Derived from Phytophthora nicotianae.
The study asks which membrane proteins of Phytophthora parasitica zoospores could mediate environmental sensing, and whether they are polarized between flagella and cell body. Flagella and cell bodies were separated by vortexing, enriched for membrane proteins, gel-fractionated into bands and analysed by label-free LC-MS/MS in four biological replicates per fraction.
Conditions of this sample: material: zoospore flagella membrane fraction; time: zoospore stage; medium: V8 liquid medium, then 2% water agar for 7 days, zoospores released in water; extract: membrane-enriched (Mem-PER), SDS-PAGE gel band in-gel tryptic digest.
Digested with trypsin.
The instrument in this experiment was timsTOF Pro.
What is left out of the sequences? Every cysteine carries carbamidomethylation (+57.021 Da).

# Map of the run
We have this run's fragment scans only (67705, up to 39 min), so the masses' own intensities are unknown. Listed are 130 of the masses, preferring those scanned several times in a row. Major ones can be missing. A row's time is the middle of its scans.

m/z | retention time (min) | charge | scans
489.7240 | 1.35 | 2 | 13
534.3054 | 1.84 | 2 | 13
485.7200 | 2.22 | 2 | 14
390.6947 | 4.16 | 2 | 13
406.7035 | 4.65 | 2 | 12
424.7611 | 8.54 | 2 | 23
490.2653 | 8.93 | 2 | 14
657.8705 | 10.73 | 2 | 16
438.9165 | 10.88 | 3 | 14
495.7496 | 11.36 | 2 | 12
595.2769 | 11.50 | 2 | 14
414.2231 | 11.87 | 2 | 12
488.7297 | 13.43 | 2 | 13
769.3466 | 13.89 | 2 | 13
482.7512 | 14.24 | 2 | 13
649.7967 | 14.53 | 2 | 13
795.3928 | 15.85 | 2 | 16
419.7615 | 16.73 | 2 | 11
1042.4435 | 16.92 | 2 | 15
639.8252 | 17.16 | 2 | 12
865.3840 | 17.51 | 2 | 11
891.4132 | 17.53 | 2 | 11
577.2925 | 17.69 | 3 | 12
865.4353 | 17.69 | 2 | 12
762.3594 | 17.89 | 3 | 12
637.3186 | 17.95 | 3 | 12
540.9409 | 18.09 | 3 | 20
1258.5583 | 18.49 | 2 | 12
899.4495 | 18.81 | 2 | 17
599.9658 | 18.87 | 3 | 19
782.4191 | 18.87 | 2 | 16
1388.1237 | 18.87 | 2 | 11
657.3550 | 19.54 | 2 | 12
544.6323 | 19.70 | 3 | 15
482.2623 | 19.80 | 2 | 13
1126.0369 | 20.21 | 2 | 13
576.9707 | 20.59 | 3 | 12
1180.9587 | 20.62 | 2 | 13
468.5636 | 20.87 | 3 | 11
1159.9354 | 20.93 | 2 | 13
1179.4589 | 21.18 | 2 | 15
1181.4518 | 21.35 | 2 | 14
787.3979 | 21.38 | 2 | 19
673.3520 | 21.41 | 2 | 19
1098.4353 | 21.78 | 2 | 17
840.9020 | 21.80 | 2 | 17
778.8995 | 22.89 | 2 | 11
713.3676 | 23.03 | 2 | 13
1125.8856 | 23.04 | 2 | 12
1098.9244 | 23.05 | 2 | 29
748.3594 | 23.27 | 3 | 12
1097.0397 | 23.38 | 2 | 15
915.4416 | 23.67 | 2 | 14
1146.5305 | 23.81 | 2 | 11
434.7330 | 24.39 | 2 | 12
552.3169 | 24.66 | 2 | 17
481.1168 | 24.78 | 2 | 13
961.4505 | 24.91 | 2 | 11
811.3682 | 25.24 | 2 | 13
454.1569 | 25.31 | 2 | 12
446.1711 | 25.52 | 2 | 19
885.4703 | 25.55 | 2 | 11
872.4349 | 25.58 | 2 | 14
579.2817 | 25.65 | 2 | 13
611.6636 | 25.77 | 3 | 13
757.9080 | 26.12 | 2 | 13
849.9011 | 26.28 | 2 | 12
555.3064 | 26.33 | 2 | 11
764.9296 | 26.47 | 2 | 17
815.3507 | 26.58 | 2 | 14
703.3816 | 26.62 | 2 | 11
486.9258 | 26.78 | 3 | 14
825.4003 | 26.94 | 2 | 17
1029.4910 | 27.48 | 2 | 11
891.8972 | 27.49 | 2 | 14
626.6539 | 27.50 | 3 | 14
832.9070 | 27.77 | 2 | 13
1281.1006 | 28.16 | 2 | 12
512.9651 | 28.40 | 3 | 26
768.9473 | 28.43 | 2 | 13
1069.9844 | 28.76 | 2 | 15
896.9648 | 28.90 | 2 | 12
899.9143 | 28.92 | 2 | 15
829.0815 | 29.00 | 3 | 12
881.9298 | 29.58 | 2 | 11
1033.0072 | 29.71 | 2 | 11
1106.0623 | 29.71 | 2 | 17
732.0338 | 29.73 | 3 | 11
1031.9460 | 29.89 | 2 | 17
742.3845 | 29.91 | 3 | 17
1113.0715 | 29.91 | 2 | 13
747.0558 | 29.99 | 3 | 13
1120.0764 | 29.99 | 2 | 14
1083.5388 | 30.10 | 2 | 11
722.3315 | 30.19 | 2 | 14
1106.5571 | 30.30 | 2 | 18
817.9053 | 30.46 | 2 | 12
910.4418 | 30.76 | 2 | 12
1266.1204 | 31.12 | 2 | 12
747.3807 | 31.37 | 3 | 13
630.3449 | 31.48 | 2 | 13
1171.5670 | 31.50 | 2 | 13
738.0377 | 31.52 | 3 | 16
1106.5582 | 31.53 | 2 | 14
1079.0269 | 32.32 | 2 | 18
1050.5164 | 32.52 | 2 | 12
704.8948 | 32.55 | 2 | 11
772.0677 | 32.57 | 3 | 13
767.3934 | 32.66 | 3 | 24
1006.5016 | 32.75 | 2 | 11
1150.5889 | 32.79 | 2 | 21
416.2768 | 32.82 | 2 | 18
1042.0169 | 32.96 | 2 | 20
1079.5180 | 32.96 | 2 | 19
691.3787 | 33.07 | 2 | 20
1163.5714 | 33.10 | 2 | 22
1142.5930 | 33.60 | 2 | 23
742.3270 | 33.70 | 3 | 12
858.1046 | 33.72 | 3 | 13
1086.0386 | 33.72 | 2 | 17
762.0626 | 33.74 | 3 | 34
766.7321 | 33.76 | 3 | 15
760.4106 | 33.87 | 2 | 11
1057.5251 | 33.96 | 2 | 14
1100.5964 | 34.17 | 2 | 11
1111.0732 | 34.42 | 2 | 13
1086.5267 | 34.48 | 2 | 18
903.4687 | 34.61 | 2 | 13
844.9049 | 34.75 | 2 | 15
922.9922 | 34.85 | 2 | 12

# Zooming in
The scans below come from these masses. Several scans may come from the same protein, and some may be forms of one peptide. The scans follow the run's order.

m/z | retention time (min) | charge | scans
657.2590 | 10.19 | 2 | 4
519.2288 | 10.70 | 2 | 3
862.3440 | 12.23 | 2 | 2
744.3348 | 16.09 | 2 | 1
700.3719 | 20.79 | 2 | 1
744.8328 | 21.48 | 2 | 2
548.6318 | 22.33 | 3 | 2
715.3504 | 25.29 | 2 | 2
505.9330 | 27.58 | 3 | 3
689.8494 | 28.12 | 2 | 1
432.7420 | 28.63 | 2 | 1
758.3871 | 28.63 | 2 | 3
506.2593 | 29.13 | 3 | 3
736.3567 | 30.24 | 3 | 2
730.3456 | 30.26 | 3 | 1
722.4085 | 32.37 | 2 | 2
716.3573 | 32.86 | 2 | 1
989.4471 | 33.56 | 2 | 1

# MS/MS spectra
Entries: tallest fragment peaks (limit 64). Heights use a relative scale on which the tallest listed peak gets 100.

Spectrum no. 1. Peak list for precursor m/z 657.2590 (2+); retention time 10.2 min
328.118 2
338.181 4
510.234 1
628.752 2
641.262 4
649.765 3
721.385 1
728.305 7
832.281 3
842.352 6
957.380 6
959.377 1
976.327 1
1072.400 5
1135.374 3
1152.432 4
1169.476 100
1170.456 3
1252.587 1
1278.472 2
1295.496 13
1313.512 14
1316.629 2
Call: GSPDDNSMGDYR 0.99
Source protein: ORM1 protein 2 (AM587_10015394, W2L589)
Fragment matches: y2 (338.181), y4 (510.234), y5 (641.262), y6 (728.305), y7 (842.352), y8 (957.380), y9 (1072.400), y10 (1169.476), y11 2+ (628.752), b10 (976.327), y10-NH3 (1152.432), parent (1313.512), int(PDD) (328.118)

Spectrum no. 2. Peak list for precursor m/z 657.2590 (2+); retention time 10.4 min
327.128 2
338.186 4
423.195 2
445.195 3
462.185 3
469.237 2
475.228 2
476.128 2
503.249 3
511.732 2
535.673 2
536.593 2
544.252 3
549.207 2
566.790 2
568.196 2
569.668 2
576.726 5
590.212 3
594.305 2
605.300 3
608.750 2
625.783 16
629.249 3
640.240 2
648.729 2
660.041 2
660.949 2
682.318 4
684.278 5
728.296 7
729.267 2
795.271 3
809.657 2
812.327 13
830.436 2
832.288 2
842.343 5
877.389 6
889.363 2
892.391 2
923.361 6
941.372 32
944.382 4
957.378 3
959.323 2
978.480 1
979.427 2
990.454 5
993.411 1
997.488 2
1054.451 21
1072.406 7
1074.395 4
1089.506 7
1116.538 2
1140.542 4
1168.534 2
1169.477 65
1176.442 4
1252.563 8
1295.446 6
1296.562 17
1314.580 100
Same precursor as scan 1 and at about the same time. The peaks in common include that scan's y2, y6, y7, y8, y9 and y10.
Call: GSPDDNSMGDYR 0.90
Source protein: ORM1 protein 2 (AM587_10015394, W2L589)
Fragment matches: y2 (338.186), y6 (728.296), y7 (842.343), y8 (957.378), y9 (1072.406), y10 (1169.477), y10-NH3 2+ (576.726), b6-H2O (568.196), b10-NH3 (959.323)
Likely also present: M(ox)LIEQCTEM(ox)K/2 at m/z 657.79, with y3 (423.195), y6 (812.327), b7 (892.391), y7 (941.372)

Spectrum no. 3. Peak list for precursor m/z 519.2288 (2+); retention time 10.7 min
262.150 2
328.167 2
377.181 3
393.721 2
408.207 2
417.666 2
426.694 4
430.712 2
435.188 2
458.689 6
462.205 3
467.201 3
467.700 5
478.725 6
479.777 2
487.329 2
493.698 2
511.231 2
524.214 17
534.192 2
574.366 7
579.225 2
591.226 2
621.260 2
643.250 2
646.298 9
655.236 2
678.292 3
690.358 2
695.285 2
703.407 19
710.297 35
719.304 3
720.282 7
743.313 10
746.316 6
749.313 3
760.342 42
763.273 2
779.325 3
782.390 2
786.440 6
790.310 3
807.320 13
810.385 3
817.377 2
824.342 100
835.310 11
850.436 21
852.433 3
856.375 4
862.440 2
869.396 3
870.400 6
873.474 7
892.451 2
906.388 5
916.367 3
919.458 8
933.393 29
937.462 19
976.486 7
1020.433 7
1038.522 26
Call: NVNWM(ox)DSR 0.99
Source protein: ORM1 protein 2 (AM587_10015394, W2L589)
Fragment matches: y2 (262.150), y3 (377.181), y4 (524.214), y5 (710.297), y6 (824.342), y7 2+ (462.205), b3 (328.167), y5-CH4SO (646.298), y6-CH4SO (760.342), y6-NH3 (807.320), y7-NH3 (906.388)
Likely also present: TSM(ox)ESNLLK/2 at m/z 519.76, with y4 (487.329), y6 (703.407), b7 (779.325), y7 (850.436)

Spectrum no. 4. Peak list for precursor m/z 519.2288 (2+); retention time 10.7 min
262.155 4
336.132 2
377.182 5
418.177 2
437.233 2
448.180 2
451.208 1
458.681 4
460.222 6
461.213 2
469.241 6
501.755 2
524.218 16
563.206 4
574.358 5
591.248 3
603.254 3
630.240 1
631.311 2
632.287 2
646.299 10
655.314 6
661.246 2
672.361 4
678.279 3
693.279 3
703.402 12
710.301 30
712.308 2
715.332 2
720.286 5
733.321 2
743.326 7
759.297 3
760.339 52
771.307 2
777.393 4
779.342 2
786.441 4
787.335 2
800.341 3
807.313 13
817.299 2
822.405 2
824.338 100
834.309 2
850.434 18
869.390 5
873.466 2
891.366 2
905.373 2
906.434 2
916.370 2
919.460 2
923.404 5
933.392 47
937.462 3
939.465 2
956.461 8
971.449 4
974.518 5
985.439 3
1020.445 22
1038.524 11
The same precursor as scan 3 and at about the same time. The peaks in common include that scan's y2, y3, y4, y5 and y6.
Call: NVNWM(ox)DSR 0.99
Source protein: ORM1 protein 2 (AM587_10015394, W2L589)
Fragment matches: y2 (262.155), y3 (377.182), y4 (524.218), y5 (710.301), y6 (824.338), y7 (923.404), y4-CH4SO (460.222), y5-CH4SO (646.299), y5-NH3 (693.279), y6-NH3 (807.313), b6-CH4SO (712.308), b6-NH3 (759.297)

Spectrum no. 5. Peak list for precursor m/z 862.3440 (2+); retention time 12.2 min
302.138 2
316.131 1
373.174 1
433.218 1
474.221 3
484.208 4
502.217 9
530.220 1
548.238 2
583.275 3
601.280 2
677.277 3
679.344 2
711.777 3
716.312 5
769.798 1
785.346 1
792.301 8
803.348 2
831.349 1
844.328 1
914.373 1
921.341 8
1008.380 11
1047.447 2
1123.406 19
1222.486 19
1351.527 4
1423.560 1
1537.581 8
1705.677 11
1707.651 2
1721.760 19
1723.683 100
Call: SVDAEVDSEDEDEER 0.99
Source protein: Tudor domain-containing protein (L916_08014, W2J582)
Fragment matches: y4 (548.238), y5 (677.277), y6 (792.301), y7 (921.341), y8 (1008.380), y9 (1123.406), y10 (1222.486), y11 (1351.527), y12 2+ (711.777), y13 (1537.581), b3 (302.138), b4 (373.174), b5 (502.217), b6 (601.280), b7 (716.312), b8 (803.348), y4-H2O (530.220), b5-H2O (484.208), b6-H2O (583.275), b8-H2O (785.346), b9-H2O (914.373), a5 (474.221), parent (1723.683)

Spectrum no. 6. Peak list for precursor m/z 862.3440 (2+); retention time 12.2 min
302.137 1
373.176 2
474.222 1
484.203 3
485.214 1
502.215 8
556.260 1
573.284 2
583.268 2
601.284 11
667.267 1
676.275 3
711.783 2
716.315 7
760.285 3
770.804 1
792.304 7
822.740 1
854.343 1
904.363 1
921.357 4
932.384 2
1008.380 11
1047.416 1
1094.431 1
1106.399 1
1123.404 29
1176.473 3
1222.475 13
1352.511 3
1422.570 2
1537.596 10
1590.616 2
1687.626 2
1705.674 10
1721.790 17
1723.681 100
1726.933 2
The same precursor as scan 5 and at about the same time. Shared peaks include scan 5's b7, y6, y7, y8, y9, y10, y12 2+ and y13.
Call: SVDAEVDSEDEDEER 0.99
Source protein: Tudor domain-containing protein (L916_08014, W2J582)
Fragment matches: y6 (792.304), y7 (921.357), y8 (1008.380), y9 (1123.404), y10 (1222.475), y11 2+ (676.275), y12 (1422.570), y12 2+ (711.783), y13 (1537.596), b3 (302.137), b4 (373.176), b5 (502.215), b6 (601.284), b7 (716.315), b9 (932.384), b10 (1047.416), b11 (1176.473), y9-NH3 (1106.399), y11-H2O 2+ (667.267), y13-H2O 2+ (760.285), b5-H2O (484.203), b6-H2O (583.268), a5 (474.222), parent (1723.681)

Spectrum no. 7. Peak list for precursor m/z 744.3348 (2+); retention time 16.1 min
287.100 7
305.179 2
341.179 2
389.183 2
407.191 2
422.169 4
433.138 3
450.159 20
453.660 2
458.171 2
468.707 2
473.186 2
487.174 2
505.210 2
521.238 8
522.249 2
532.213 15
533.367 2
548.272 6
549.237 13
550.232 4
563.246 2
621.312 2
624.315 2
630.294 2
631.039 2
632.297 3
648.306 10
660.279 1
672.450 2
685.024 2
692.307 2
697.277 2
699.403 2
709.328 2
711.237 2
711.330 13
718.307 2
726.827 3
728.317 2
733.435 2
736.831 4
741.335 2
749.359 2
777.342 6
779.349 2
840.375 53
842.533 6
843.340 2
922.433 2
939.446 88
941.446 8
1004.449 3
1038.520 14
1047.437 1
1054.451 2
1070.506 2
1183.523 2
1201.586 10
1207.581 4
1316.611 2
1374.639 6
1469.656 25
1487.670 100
Call: NGDYVVEYNETGK 0.99
Source protein: Tudor domain-containing protein (L916_08014, W2J582)
Fragment matches: y3 (305.179), y5 (548.272), y6 (711.330), y7 (840.375), y8 (939.446), y9 (1038.520), y10 (1201.586), y11 (1316.611), b3 (287.100), b4 (450.159), b5 (549.237), b6 (648.306), b7 (777.342), b9 (1054.451), y8-NH3 (922.433), b4-NH3 (433.138), b5-NH3 (532.213), b6-H2O (630.294), a4 (422.169), a5 (521.238), parent (1487.670)

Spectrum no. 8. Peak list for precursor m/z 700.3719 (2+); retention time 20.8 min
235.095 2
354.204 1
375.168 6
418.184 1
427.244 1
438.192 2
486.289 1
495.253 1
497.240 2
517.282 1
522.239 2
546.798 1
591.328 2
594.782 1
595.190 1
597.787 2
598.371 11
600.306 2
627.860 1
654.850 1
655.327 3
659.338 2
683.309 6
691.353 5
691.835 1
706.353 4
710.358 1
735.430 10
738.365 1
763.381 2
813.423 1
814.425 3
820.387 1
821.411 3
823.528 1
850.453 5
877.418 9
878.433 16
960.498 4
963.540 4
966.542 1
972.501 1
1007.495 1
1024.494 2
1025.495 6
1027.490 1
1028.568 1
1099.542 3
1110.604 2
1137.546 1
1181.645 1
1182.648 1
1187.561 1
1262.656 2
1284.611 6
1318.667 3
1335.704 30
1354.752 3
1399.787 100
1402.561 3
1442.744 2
Call: M(ox)AAFLDHPNIVR 0.90
Source protein: TKL protein kinase (L914_20658, W2HVW3)
Fragment matches: y5 (598.371), y6 (735.430), y7 (850.453), y8 (963.540), y9 (1110.604), y10 (1181.645), y10 2+ (591.328), y9-H2O 2+ (546.798), parent-H2O 2+ (691.353), y10 isotope (1182.648)

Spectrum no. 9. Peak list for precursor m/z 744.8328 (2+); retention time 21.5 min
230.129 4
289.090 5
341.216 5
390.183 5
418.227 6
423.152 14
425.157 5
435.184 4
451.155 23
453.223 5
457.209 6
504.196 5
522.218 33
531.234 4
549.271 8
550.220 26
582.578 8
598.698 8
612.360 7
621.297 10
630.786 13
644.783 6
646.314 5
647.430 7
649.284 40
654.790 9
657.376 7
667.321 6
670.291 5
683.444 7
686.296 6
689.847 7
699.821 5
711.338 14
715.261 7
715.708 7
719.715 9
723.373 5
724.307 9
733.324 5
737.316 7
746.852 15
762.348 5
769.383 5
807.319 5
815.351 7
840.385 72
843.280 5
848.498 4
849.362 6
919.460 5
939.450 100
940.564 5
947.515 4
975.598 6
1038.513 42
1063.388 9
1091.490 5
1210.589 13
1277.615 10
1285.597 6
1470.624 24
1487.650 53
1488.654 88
Relative to scan 7, the neutral mass is about 1.00 Da heavier. Shared peaks include that scan's y6, y7, y8 and y9. Shifted by that mass: that scan's b4 to 451.155, b5 to 550.220.
Call: N(deam)GDYVVEYNETGK 0.80; else anything else 0.20
Source protein: Tudor domain-containing protein (L916_08014, W2J582), if the peptide is right
Fragment matches: y6 (711.338), y7 (840.385), y8 (939.450), y9 (1038.513), b4 (451.155), b5 (550.220), b6 (649.284), a4 (423.152), a6 (621.297), parent (1488.654)

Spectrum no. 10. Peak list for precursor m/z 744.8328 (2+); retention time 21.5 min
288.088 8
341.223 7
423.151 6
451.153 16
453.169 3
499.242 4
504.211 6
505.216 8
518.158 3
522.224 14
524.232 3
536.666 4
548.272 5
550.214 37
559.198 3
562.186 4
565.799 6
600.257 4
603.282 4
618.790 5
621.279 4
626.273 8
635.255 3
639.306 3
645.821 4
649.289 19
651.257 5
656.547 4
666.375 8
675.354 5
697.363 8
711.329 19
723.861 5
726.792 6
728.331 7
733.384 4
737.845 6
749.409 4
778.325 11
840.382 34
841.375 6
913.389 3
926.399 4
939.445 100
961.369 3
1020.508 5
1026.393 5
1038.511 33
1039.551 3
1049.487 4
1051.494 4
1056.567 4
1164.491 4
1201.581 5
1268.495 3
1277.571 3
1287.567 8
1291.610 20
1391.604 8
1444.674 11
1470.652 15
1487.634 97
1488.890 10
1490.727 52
Against scan 7, this peptide measures about 1.00 Da heavier. The peaks in common include scan 7's y5, y6, y7, y8, y9 and y10. Shifted by that mass: scan 7's b3 to 288.088, b4 to 451.153, b6 to 649.289, b7 to 778.325.
Call: N(deam)GDYVVEYNETGK 0.98
Source protein: Tudor domain-containing protein (L916_08014, W2J582)
Fragment matches: y5 (548.272), y6 (711.329), y7 (840.382), y8 (939.445), y9 (1038.511), y10 (1201.581), b3 (288.088), b4 (451.153), b5 (550.214), b6 (649.289), b7 (778.325), y9-H2O (1020.508), b11-NH3 (1268.495), a4 (423.151), a5 (522.224)

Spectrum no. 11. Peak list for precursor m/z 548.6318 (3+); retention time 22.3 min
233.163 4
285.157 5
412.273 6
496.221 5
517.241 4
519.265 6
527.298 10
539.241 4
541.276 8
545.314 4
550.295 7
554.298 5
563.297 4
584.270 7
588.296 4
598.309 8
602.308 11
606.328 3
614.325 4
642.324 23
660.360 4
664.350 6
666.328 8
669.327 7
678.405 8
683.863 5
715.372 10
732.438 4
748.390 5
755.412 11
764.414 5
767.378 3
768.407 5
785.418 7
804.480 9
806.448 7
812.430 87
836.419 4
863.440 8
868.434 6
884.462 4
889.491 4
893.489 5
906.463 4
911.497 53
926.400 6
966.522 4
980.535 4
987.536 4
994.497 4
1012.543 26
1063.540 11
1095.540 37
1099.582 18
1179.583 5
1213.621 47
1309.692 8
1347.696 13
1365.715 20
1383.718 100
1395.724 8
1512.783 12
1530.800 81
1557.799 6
Call: IFGINSTVGIDDHKK 0.99
Source protein: ORM1 protein 2 (AM587_10015394, W2L589)
Fragment matches: y3 (412.273), y4 (527.298), y5 (642.324), y6 (755.412), y7 (812.430), y8 (911.497), y9 (1012.543), y10 (1099.582), y10 2+ (550.295), y11 (1213.621), y13 (1383.718), y14 (1530.800), b5 (545.314), b9 (889.491), y8-H2O (893.489), y11-H2O 2+ (598.309), y12-NH3 (1309.692), y13-H2O (1365.715), y13-NH3 2+ (683.863), y14-H2O (1512.783), b6-H2O (614.325), b7-H2O (715.372), a2 (233.163), int(GIN) (285.157), int(DDHK) (496.221)

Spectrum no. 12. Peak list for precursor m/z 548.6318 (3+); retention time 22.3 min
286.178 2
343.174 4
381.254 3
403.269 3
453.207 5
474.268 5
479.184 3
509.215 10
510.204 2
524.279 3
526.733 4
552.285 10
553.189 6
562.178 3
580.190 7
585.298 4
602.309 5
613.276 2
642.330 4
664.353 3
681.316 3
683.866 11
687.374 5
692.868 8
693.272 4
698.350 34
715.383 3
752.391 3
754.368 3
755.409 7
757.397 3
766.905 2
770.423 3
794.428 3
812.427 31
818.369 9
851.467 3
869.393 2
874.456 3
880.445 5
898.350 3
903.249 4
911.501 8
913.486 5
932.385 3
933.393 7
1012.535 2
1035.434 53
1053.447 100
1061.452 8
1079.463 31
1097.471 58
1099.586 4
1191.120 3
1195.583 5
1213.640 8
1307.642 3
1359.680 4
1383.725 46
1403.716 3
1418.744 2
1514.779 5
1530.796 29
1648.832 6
The same precursor as scan 11 and at about the same time. Shared peaks include scan 11's y6, y7, y8, y9, y10, y11, y13 and y14.
Call: IFGINSTVGIDDHKK 0.99
Source protein: ORM1 protein 2 (AM587_10015394, W2L589)
Fragment matches: y5 (642.330), y6 (755.409), y7 (812.427), y8 (911.501), y9 (1012.535), y10 (1099.586), y11 (1213.640), y13 (1383.725), y14 (1530.796), y7-H2O (794.428), y11-H2O (1195.583), y13-NH3 2+ (683.866), y14-NH3 2+ (757.397), b7-H2O (715.383)

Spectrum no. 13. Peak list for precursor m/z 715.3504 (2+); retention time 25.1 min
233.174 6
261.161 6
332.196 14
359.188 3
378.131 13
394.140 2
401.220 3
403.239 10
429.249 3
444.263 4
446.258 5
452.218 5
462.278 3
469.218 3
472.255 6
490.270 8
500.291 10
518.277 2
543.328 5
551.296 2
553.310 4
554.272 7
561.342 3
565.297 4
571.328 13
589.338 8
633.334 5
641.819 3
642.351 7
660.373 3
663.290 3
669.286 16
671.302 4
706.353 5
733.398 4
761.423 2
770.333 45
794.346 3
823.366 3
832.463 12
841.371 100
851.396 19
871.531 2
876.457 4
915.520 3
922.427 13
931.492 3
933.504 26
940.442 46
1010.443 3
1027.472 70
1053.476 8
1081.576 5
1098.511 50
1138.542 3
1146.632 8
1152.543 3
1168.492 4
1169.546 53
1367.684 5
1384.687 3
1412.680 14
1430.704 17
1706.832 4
Call: FLAASVATDYDTR 0.99
Source protein: ORM1 protein 2 (AM587_10015394, W2L589)
Fragment matches: y5 (669.286), y6 (770.333), y7 (841.371), y8 (940.442), y9 (1027.472), y10 (1098.511), y11 (1169.546), y12 2+ (641.819), b2 (261.161), b3 (332.196), b4 (403.239), b5 (490.270), b6 (589.338), b7 (660.373), b8 (761.423), b9 (876.457), y7-H2O (823.366), y8-H2O (922.427), y9-NH3 (1010.443), b5-H2O (472.255), b6-H2O (571.328), a6 (561.342), parent-H2O 2+ (706.353)

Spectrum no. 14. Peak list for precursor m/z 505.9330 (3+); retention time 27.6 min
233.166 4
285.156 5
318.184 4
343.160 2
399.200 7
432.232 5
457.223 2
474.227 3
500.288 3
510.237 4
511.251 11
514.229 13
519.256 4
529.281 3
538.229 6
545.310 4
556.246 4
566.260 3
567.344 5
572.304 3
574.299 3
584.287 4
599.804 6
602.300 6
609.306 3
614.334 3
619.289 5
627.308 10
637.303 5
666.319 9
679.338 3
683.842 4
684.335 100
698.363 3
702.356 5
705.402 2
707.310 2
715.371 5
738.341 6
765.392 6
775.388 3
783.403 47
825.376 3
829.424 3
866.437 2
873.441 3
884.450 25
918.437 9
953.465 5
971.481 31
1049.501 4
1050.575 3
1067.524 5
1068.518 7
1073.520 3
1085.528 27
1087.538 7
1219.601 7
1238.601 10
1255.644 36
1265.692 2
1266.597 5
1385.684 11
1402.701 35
Against scan 11, this peptide measures about 128.10 Da lighter. Recurring here: scan 11's b5. Shifted by that mass: scan 11's y4 to 399.200 (y3 here), y5 to 514.229 (y4 here), y6 to 627.308 (y5 here), y7 to 684.335 (y6 here), y8 to 783.403 (y7 here).
Call: IFGINSTVGIDDHK 0.99
Source protein: ORM1 protein 2 (AM587_10015394, W2L589)
Fragment matches: y3 (399.200), y4 (514.229), y5 (627.308), y6 (684.335), y7 (783.403), y8 (884.450), y9 (971.481), y10 (1085.528), y11 2+ (599.804), y12 (1255.644), y13 (1402.701), b3 (318.184), b5 (545.310), y5-H2O (609.306), y6-H2O (666.319), y7-H2O (765.392), y8-H2O (866.437), y9-H2O (953.465), y10-H2O (1067.524), y12-NH3 (1238.601), y13-NH3 (1385.684), b6-H2O (614.334), b7-H2O (715.371), a2 (233.166), int(GIN) (285.156), y10-H2O isotope (1068.518)

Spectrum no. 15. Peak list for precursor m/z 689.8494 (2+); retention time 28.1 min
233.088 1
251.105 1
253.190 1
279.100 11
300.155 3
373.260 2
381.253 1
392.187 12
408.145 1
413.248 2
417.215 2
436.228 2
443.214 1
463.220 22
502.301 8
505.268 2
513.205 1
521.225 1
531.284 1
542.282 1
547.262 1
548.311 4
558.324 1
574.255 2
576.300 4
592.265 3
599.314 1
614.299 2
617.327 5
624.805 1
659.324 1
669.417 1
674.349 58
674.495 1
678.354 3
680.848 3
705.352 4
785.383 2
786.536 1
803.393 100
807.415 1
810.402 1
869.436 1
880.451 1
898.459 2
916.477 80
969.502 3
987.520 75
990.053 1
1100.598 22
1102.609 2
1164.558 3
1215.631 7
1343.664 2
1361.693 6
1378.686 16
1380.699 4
Call: YDIALEGDEVVR 0.99
Source protein: Tudor domain-containing protein (L916_08014, W2J582)
Fragment matches: y3 (373.260), y4 (502.301), y5 (617.327), y6 (674.349), y7 (803.393), y8 (916.477), y9 (987.520), y10 (1100.598), y11 (1215.631), b2 (279.100), b3 (392.187), b4 (463.220), b5 (576.300), b6 (705.352), y5-H2O (599.314), y7-H2O (785.383), y8-H2O (898.459), y9-H2O (969.502), y10-NH3 2+ (542.282), a2 (251.105), a5 (548.311), parent-H2O 2+ (680.848), parent (1378.686), int(DIA) (300.155), int(DEVV) (443.214)

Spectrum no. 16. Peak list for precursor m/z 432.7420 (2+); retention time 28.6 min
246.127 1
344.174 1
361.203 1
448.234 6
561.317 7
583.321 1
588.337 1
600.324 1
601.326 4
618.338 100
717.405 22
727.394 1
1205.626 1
Call: FVGLSWR 0.99
Source protein: TKL protein kinase (L914_20658, W2HVW3)
Fragment matches: y2 (361.203), y3 (448.234), y4 (561.317), y5 (618.338), y6 (717.405), y2-NH3 (344.174), y5-H2O (600.324)

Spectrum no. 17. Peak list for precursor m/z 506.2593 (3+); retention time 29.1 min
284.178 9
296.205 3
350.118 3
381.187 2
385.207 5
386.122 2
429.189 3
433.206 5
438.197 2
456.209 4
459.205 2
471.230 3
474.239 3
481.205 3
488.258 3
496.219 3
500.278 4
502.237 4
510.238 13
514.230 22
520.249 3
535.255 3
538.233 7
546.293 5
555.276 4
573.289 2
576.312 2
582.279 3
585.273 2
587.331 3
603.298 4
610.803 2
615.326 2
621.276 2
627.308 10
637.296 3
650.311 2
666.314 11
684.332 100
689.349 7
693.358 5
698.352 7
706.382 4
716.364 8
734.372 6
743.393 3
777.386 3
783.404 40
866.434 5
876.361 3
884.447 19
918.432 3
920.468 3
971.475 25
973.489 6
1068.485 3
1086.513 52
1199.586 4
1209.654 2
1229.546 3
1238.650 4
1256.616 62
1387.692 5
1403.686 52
Relative to scan 14, this peptide measures about 0.98 Da heavier. The peaks in common include that scan's y4, y5, y6, y7, y8 and y9. Shifted by that mass: that scan's b5 to 546.293, y10 to 1086.513, y12 to 1256.616, y13 to 1403.686.
Call: IFGIN(deam)STVGIDDHK 0.99
Source protein: ORM1 protein 2 (AM587_10015394, W2L589)
Fragment matches: y4 (514.230), y5 (627.308), y6 (684.332), y7 (783.404), y8 (884.447), y9 (971.475), y10 (1086.513), y11 (1199.586), y12 (1256.616), y13 (1403.686), b5 (546.293), b7 (734.372), y3-H2O (381.187), y4-H2O (496.219), y6-H2O (666.314), y8-H2O (866.434), y10-H2O (1068.485), b6-H2O (615.326), b7-H2O (716.364), a7 (706.382), int(VGID) (385.207), int(FGIN(deam)) (433.206), int(IDDH) (481.205)

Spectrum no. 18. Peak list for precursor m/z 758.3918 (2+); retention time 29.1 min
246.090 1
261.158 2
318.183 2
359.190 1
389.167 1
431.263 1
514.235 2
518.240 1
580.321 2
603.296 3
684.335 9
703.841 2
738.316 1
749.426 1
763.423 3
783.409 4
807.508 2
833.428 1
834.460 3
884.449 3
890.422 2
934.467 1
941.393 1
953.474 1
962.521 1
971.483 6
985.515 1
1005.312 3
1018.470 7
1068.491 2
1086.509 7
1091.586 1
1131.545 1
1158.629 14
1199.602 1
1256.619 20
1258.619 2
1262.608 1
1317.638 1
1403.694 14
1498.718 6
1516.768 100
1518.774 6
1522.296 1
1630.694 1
The same neutral mass as scan 14, at another charge, but 2 min later. Recurring here: scan 14's b3, y4, y6, y7, y8 and y9.
Call: IFGINSTVGIDDHK 0.90
Source protein: ORM1 protein 2 (AM587_10015394, W2L589)
Fragment matches: y4 (514.235), y6 (684.335), y7 (783.409), y8 (884.449), y9 (971.483), b2 (261.158), b3 (318.183), b4 (431.263), y9-H2O (953.474), y10-NH3 (1068.491)

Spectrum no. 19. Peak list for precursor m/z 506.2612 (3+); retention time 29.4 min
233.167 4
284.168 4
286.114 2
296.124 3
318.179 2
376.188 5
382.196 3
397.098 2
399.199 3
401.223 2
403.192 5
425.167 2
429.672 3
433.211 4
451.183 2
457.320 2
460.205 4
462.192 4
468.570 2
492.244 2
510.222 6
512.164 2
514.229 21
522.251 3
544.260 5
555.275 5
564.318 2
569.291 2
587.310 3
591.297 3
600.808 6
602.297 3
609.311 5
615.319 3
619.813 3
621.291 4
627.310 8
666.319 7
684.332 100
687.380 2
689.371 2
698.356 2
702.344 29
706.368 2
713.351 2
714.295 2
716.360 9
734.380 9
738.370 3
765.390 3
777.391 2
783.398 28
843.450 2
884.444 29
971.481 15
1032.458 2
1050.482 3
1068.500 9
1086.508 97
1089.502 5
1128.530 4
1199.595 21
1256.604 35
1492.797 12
Same precursor as scan 17 and at about the same time. The peaks in common include scan 17's y5, y6, y7, y8, y9, y10, y11 and y12.
Call: IFGIN(deam)STVGIDDHK 0.99
Source protein: ORM1 protein 2 (AM587_10015394, W2L589)
Fragment matches: y2 (284.168), y3 (399.199), y4 (514.229), y5 (627.310), y6 (684.332), y7 (783.398), y8 (884.444), y9 (971.481), y10 (1086.508), y11 (1199.595), y12 (1256.604), y13 2+ (702.344), b3 (318.179), b7 (734.380), y5-H2O (609.311), y6-H2O (666.319), y7-H2O (765.390), y10-H2O (1068.500), y11-H2O 2+ (591.297), y12-H2O 2+ (619.813), b6-H2O (615.319), b7-H2O (716.360), a2 (233.167), int(FGIN(deam)) (433.211)

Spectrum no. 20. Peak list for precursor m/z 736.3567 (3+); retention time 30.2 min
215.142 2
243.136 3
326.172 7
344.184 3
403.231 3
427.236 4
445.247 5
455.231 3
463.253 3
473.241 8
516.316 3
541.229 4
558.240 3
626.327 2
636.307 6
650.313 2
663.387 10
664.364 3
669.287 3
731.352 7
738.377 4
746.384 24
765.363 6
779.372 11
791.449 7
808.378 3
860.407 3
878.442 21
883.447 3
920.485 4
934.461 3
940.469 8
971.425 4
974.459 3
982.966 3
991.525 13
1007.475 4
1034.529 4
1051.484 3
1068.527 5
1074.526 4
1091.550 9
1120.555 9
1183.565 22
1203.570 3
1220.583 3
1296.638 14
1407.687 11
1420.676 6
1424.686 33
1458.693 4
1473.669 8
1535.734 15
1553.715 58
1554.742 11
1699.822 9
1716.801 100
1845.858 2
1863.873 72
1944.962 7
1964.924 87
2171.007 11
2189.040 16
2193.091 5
Call: ELTFYEQIDQGHPWTNTK 0.99
Source protein: ORM1 protein 2 (AM587_10015394, W2L589)
Fragment matches: y4 (463.253), y6 (746.384), y7 (883.447), y8 (940.469), y9 (1068.527), y10 (1183.565), y11 (1296.638), y12 (1424.686), y14 (1716.801), y15 (1863.873), y16 (1964.924), y16 2+ (982.966), b2 (243.136), b3 (344.184), b15 (1845.858), y4-H2O (445.247), y12-NH3 (1407.687), y13-H2O (1535.734), y16-NH3 2+ (974.459), b3-H2O (326.172), b4-H2O (473.241), b5-H2O (636.307), b8-NH3 (1007.475), a2 (215.142), int(TFYE) (541.229)

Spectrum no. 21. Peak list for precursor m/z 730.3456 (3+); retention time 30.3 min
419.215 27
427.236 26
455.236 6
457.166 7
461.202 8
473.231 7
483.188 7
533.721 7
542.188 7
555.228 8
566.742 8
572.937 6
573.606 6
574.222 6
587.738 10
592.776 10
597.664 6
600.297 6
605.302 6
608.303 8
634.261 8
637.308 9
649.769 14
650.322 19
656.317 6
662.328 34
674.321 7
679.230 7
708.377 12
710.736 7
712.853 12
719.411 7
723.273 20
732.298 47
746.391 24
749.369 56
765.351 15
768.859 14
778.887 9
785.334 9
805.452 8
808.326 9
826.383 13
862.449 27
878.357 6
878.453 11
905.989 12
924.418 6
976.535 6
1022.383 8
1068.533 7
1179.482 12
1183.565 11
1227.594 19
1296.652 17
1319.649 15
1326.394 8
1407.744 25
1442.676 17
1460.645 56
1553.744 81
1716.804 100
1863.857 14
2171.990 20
Call: ELT(-h2o)FYEQIDQGHPWTNTK 0.25; else E(-h2o)LTFYEQIDQGHPWTNTK 0.15; else anything else 0.60
Positional isomers that this scan does not fully resolve.
Source protein: ORM1 protein 2 (AM587_10015394, W2L589), if the peptide is right
Fragment matches for the first candidate: y6 (746.391), y9 (1068.533), y10 (1183.565), y11 (1296.652), y12 2+ (712.853), y13 (1553.744), y14 (1716.804), y15 (1863.857), b6 (765.351), y13-NH3 2+ (768.859), b4-H2O (455.236)

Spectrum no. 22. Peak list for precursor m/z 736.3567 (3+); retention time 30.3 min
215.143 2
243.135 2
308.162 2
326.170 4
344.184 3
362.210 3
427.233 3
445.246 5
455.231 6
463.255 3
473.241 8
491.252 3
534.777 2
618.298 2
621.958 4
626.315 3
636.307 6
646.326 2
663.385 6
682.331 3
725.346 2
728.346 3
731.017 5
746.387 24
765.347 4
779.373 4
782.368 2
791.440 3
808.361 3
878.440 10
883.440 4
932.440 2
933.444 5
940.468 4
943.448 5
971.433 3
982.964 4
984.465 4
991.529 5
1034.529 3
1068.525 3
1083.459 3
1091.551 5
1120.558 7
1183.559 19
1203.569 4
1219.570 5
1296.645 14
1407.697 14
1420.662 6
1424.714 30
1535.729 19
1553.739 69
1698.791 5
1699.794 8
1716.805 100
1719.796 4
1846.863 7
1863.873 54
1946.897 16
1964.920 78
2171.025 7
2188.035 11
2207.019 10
Same precursor as scan 20 and at about the same time. Recurring here: scan 20's y8, y9, y10, y11, y14, y15, y16 and y16 2+.
Call: ELTFYEQIDQGHPWTNTK 0.99
Source protein: ORM1 protein 2 (AM587_10015394, W2L589)
Fragment matches: y4 (463.255), y6 (746.387), y7 (883.440), y8 (940.468), y9 (1068.525), y10 (1183.559), y11 (1296.645), y13 (1553.739), y14 (1716.805), y15 (1863.873), y15 2+ (932.440), y16 (1964.920), y16 2+ (982.964), b2 (243.135), b3 (344.184), b4 (491.252), y4-H2O (445.246), y13-H2O (1535.729), y14-H2O (1698.791), y15-NH3 (1846.863), y16-H2O (1946.897), b3-H2O (326.170), b4-H2O (473.241), b5-H2O (636.307), b6-H2O (765.347), a2 (215.143), int(LTF) (362.210), y14-H2O isotope (1699.794)

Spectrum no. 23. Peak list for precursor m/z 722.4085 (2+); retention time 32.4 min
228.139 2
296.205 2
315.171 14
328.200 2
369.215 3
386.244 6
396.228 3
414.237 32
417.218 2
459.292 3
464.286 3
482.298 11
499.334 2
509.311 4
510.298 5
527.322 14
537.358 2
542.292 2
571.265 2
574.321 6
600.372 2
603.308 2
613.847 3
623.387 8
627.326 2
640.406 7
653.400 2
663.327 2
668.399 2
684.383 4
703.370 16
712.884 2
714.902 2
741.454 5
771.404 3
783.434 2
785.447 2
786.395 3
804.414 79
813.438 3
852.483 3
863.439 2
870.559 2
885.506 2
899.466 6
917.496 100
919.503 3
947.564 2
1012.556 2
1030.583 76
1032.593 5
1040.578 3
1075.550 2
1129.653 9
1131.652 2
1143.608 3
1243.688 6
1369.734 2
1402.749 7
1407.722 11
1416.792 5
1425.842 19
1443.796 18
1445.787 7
Call: SLNVLLTEDLQAK 0.99
Source protein: TKL protein kinase (L914_20658, W2HVW3)
Fragment matches: y4 (459.292), y5 (574.321), y6 (703.370), y7 (804.414), y8 (917.496), y9 (1030.583), y10 (1129.653), y11 (1243.688), b3 (315.171), b4 (414.237), b5 (527.322), b6 (640.406), b7 (741.454), y3-H2O (328.200), b4-H2O (396.228), b5-H2O (509.311), b5-NH3 (510.298), b8-H2O (852.483), a4 (386.244)

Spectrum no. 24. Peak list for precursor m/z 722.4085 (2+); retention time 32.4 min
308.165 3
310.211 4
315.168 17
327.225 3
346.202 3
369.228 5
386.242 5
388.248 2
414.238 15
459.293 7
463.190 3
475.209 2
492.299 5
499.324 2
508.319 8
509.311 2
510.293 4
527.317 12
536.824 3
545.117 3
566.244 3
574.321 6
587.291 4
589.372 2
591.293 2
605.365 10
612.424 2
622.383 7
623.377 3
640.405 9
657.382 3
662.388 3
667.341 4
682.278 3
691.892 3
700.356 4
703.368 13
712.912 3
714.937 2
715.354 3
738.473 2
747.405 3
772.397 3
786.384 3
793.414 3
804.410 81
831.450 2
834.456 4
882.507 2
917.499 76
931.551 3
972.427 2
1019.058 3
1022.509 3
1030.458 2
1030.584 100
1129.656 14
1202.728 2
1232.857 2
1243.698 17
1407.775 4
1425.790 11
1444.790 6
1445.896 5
The same precursor as scan 23 and at about the same time. Shared peaks include that scan's y4, y5, y6, y7, y8, y9, y10 and y11.
Call: SLNVLLTEDLQAK 0.99
Source protein: TKL protein kinase (L914_20658, W2HVW3)
Fragment matches: y4 (459.293), y5 (574.321), y6 (703.368), y7 (804.410), y8 (917.499), y9 (1030.584), y10 (1129.656), y11 (1243.698), b3 (315.168), b4 (414.238), b5 (527.317), b6 (640.405), b5-H2O (509.311), b5-NH3 (510.293), b6-NH3 (623.377), a4 (386.242), a5 (499.324)

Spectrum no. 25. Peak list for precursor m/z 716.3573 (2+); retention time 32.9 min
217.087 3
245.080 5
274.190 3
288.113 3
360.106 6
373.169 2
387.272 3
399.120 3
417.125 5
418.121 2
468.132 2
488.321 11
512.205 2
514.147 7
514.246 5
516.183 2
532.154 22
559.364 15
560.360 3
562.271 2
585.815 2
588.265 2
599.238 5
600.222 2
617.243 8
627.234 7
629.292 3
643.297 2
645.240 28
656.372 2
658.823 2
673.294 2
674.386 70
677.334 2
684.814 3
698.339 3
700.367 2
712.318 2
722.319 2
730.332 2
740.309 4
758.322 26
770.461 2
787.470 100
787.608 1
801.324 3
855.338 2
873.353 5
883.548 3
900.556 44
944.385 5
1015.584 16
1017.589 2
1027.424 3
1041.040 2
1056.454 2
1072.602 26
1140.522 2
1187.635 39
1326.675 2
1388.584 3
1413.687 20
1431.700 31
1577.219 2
Call: DEDGDLLDATIVR 0.99
Source protein: Tudor domain-containing protein (L916_08014, W2J582)
Fragment matches: y2 (274.190), y3 (387.272), y4 (488.321), y5 (559.364), y6 (674.386), y7 (787.470), y8 (900.556), y9 (1015.584), y10 (1072.602), y11 (1187.635), b2 (245.080), b3 (360.106), b4 (417.125), b5 (532.154), b6 (645.240), b7 (758.322), b8 (873.353), b9 (944.385), y6-H2O (656.372), y11-NH3 2+ (585.815), b4-H2O (399.120), b5-H2O (514.147), b6-H2O (627.234), b7-H2O (740.309), b8-H2O (855.338), b10-H2O (1027.424), b11-H2O (1140.522), a6 (617.243), a7 (730.332), parent (1431.700)

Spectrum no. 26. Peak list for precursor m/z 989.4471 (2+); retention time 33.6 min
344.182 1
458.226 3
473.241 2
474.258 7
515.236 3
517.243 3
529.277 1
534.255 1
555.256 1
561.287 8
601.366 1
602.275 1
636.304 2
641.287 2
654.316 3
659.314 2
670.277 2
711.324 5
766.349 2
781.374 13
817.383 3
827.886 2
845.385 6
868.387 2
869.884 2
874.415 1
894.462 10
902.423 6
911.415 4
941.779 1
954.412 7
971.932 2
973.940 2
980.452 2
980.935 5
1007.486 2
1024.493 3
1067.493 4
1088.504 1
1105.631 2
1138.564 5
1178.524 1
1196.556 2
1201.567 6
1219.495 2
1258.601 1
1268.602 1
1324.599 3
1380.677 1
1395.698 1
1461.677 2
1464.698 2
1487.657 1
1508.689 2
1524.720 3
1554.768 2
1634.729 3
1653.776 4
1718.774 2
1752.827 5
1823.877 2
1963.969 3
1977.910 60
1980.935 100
Against scan 20, this peptide measures about 229.17 Da lighter. Shared peaks include that scan's b3. Moved by the same mass, divided by the ion's charge: scan 20's y10 to 954.412 (y8 here), y11 to 1067.493 (y9 here), y14 to 1487.657 (y12 here), y15 to 1634.729 (y13 here), y16 2+ to 868.387 (y14 2+ here).
Call: ELTFYEQIDQGHPWTN 0.90
Source protein: ORM1 protein 2 (AM587_10015394, W2L589)
Fragment matches: y4 (517.243), y6 (711.324), y8 (954.412), y9 (1067.493), y9 2+ (534.255), y12 (1487.657), y13 (1634.729), y14 2+ (868.387), b3 (344.182), b5 (654.316), b7 (911.415), b8 (1024.493), b11 (1324.599), b12 (1461.677), y10-NH3 (1178.524), b4-H2O (473.241), b5-H2O (636.304), b8-NH3 (1007.486), parent-H2O 2+ (980.452), parent-NH3 2+ (980.935), parent (1977.910)

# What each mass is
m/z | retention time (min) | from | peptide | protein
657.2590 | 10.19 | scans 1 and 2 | GSPDDNSMGDYR | ORM1 protein 2 (W2L589)
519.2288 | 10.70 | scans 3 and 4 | NVNWM(ox)DSR | ORM1 protein 2 (W2L589)
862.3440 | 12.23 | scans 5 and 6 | SVDAEVDSEDEDEER | Tudor domain-containing protein (W2J582)
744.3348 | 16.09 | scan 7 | NGDYVVEYNETGK | Tudor domain-containing protein (W2J582)
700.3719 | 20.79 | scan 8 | M(ox)AAFLDHPNIVR | TKL protein kinase (W2HVW3)
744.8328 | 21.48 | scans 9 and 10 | N(deam)GDYVVEYNETGK | Tudor domain-containing protein (W2J582)
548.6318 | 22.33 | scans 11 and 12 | IFGINSTVGIDDHKK | ORM1 protein 2 (W2L589)
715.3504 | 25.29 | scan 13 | FLAASVATDYDTR | ORM1 protein 2 (W2L589)
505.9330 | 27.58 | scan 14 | IFGINSTVGIDDHK | ORM1 protein 2 (W2L589)
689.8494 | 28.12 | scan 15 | YDIALEGDEVVR | Tudor domain-containing protein (W2J582)
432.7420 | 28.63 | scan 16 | FVGLSWR | TKL protein kinase (W2HVW3)
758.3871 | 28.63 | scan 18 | IFGINSTVGIDDHK | ORM1 protein 2 (W2L589)
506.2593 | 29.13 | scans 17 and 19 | IFGIN(deam)STVGIDDHK | ORM1 protein 2 (W2L589)
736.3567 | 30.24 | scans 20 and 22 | ELTFYEQIDQGHPWTNTK | ORM1 protein 2 (W2L589)
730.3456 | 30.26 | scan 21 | ELT(-h2o)FYEQIDQGHPWTNTK (only a guess) | ORM1 protein 2 (W2L589), if the peptide is right
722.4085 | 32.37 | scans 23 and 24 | SLNVLLTEDLQAK | TKL protein kinase (W2HVW3)
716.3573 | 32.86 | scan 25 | DEDGDLLDATIVR | Tudor domain-containing protein (W2J582)
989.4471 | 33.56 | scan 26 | ELTFYEQIDQGHPWTN | ORM1 protein 2 (W2L589)

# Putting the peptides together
- Scans 1, 2, 3, 4, 11, 12, 13, 14, 17, 18, 19, 20, 22 and 26: 7 peptides of ORM1 protein 2 (AM587_10015394, W2L589). These scans cover residues 10-17, 65-94, 105-117 and 142-156 of its 157 residues. Scan 21 may belong here too.
- Scans 5, 6, 7, 10, 15 and 25: 4 peptides of Tudor domain-containing protein (L916_08014, W2J582). These scans cover residues 25-37, 41-53, 111-122 and 140-154 of its 1002 residues. Scan 9 may belong here too.
- Scans 8, 16, 23 and 24: 3 peptides of TKL protein kinase (L914_20658, W2HVW3). These scans cover residues 452-470 and 533-545 of its 674 residues.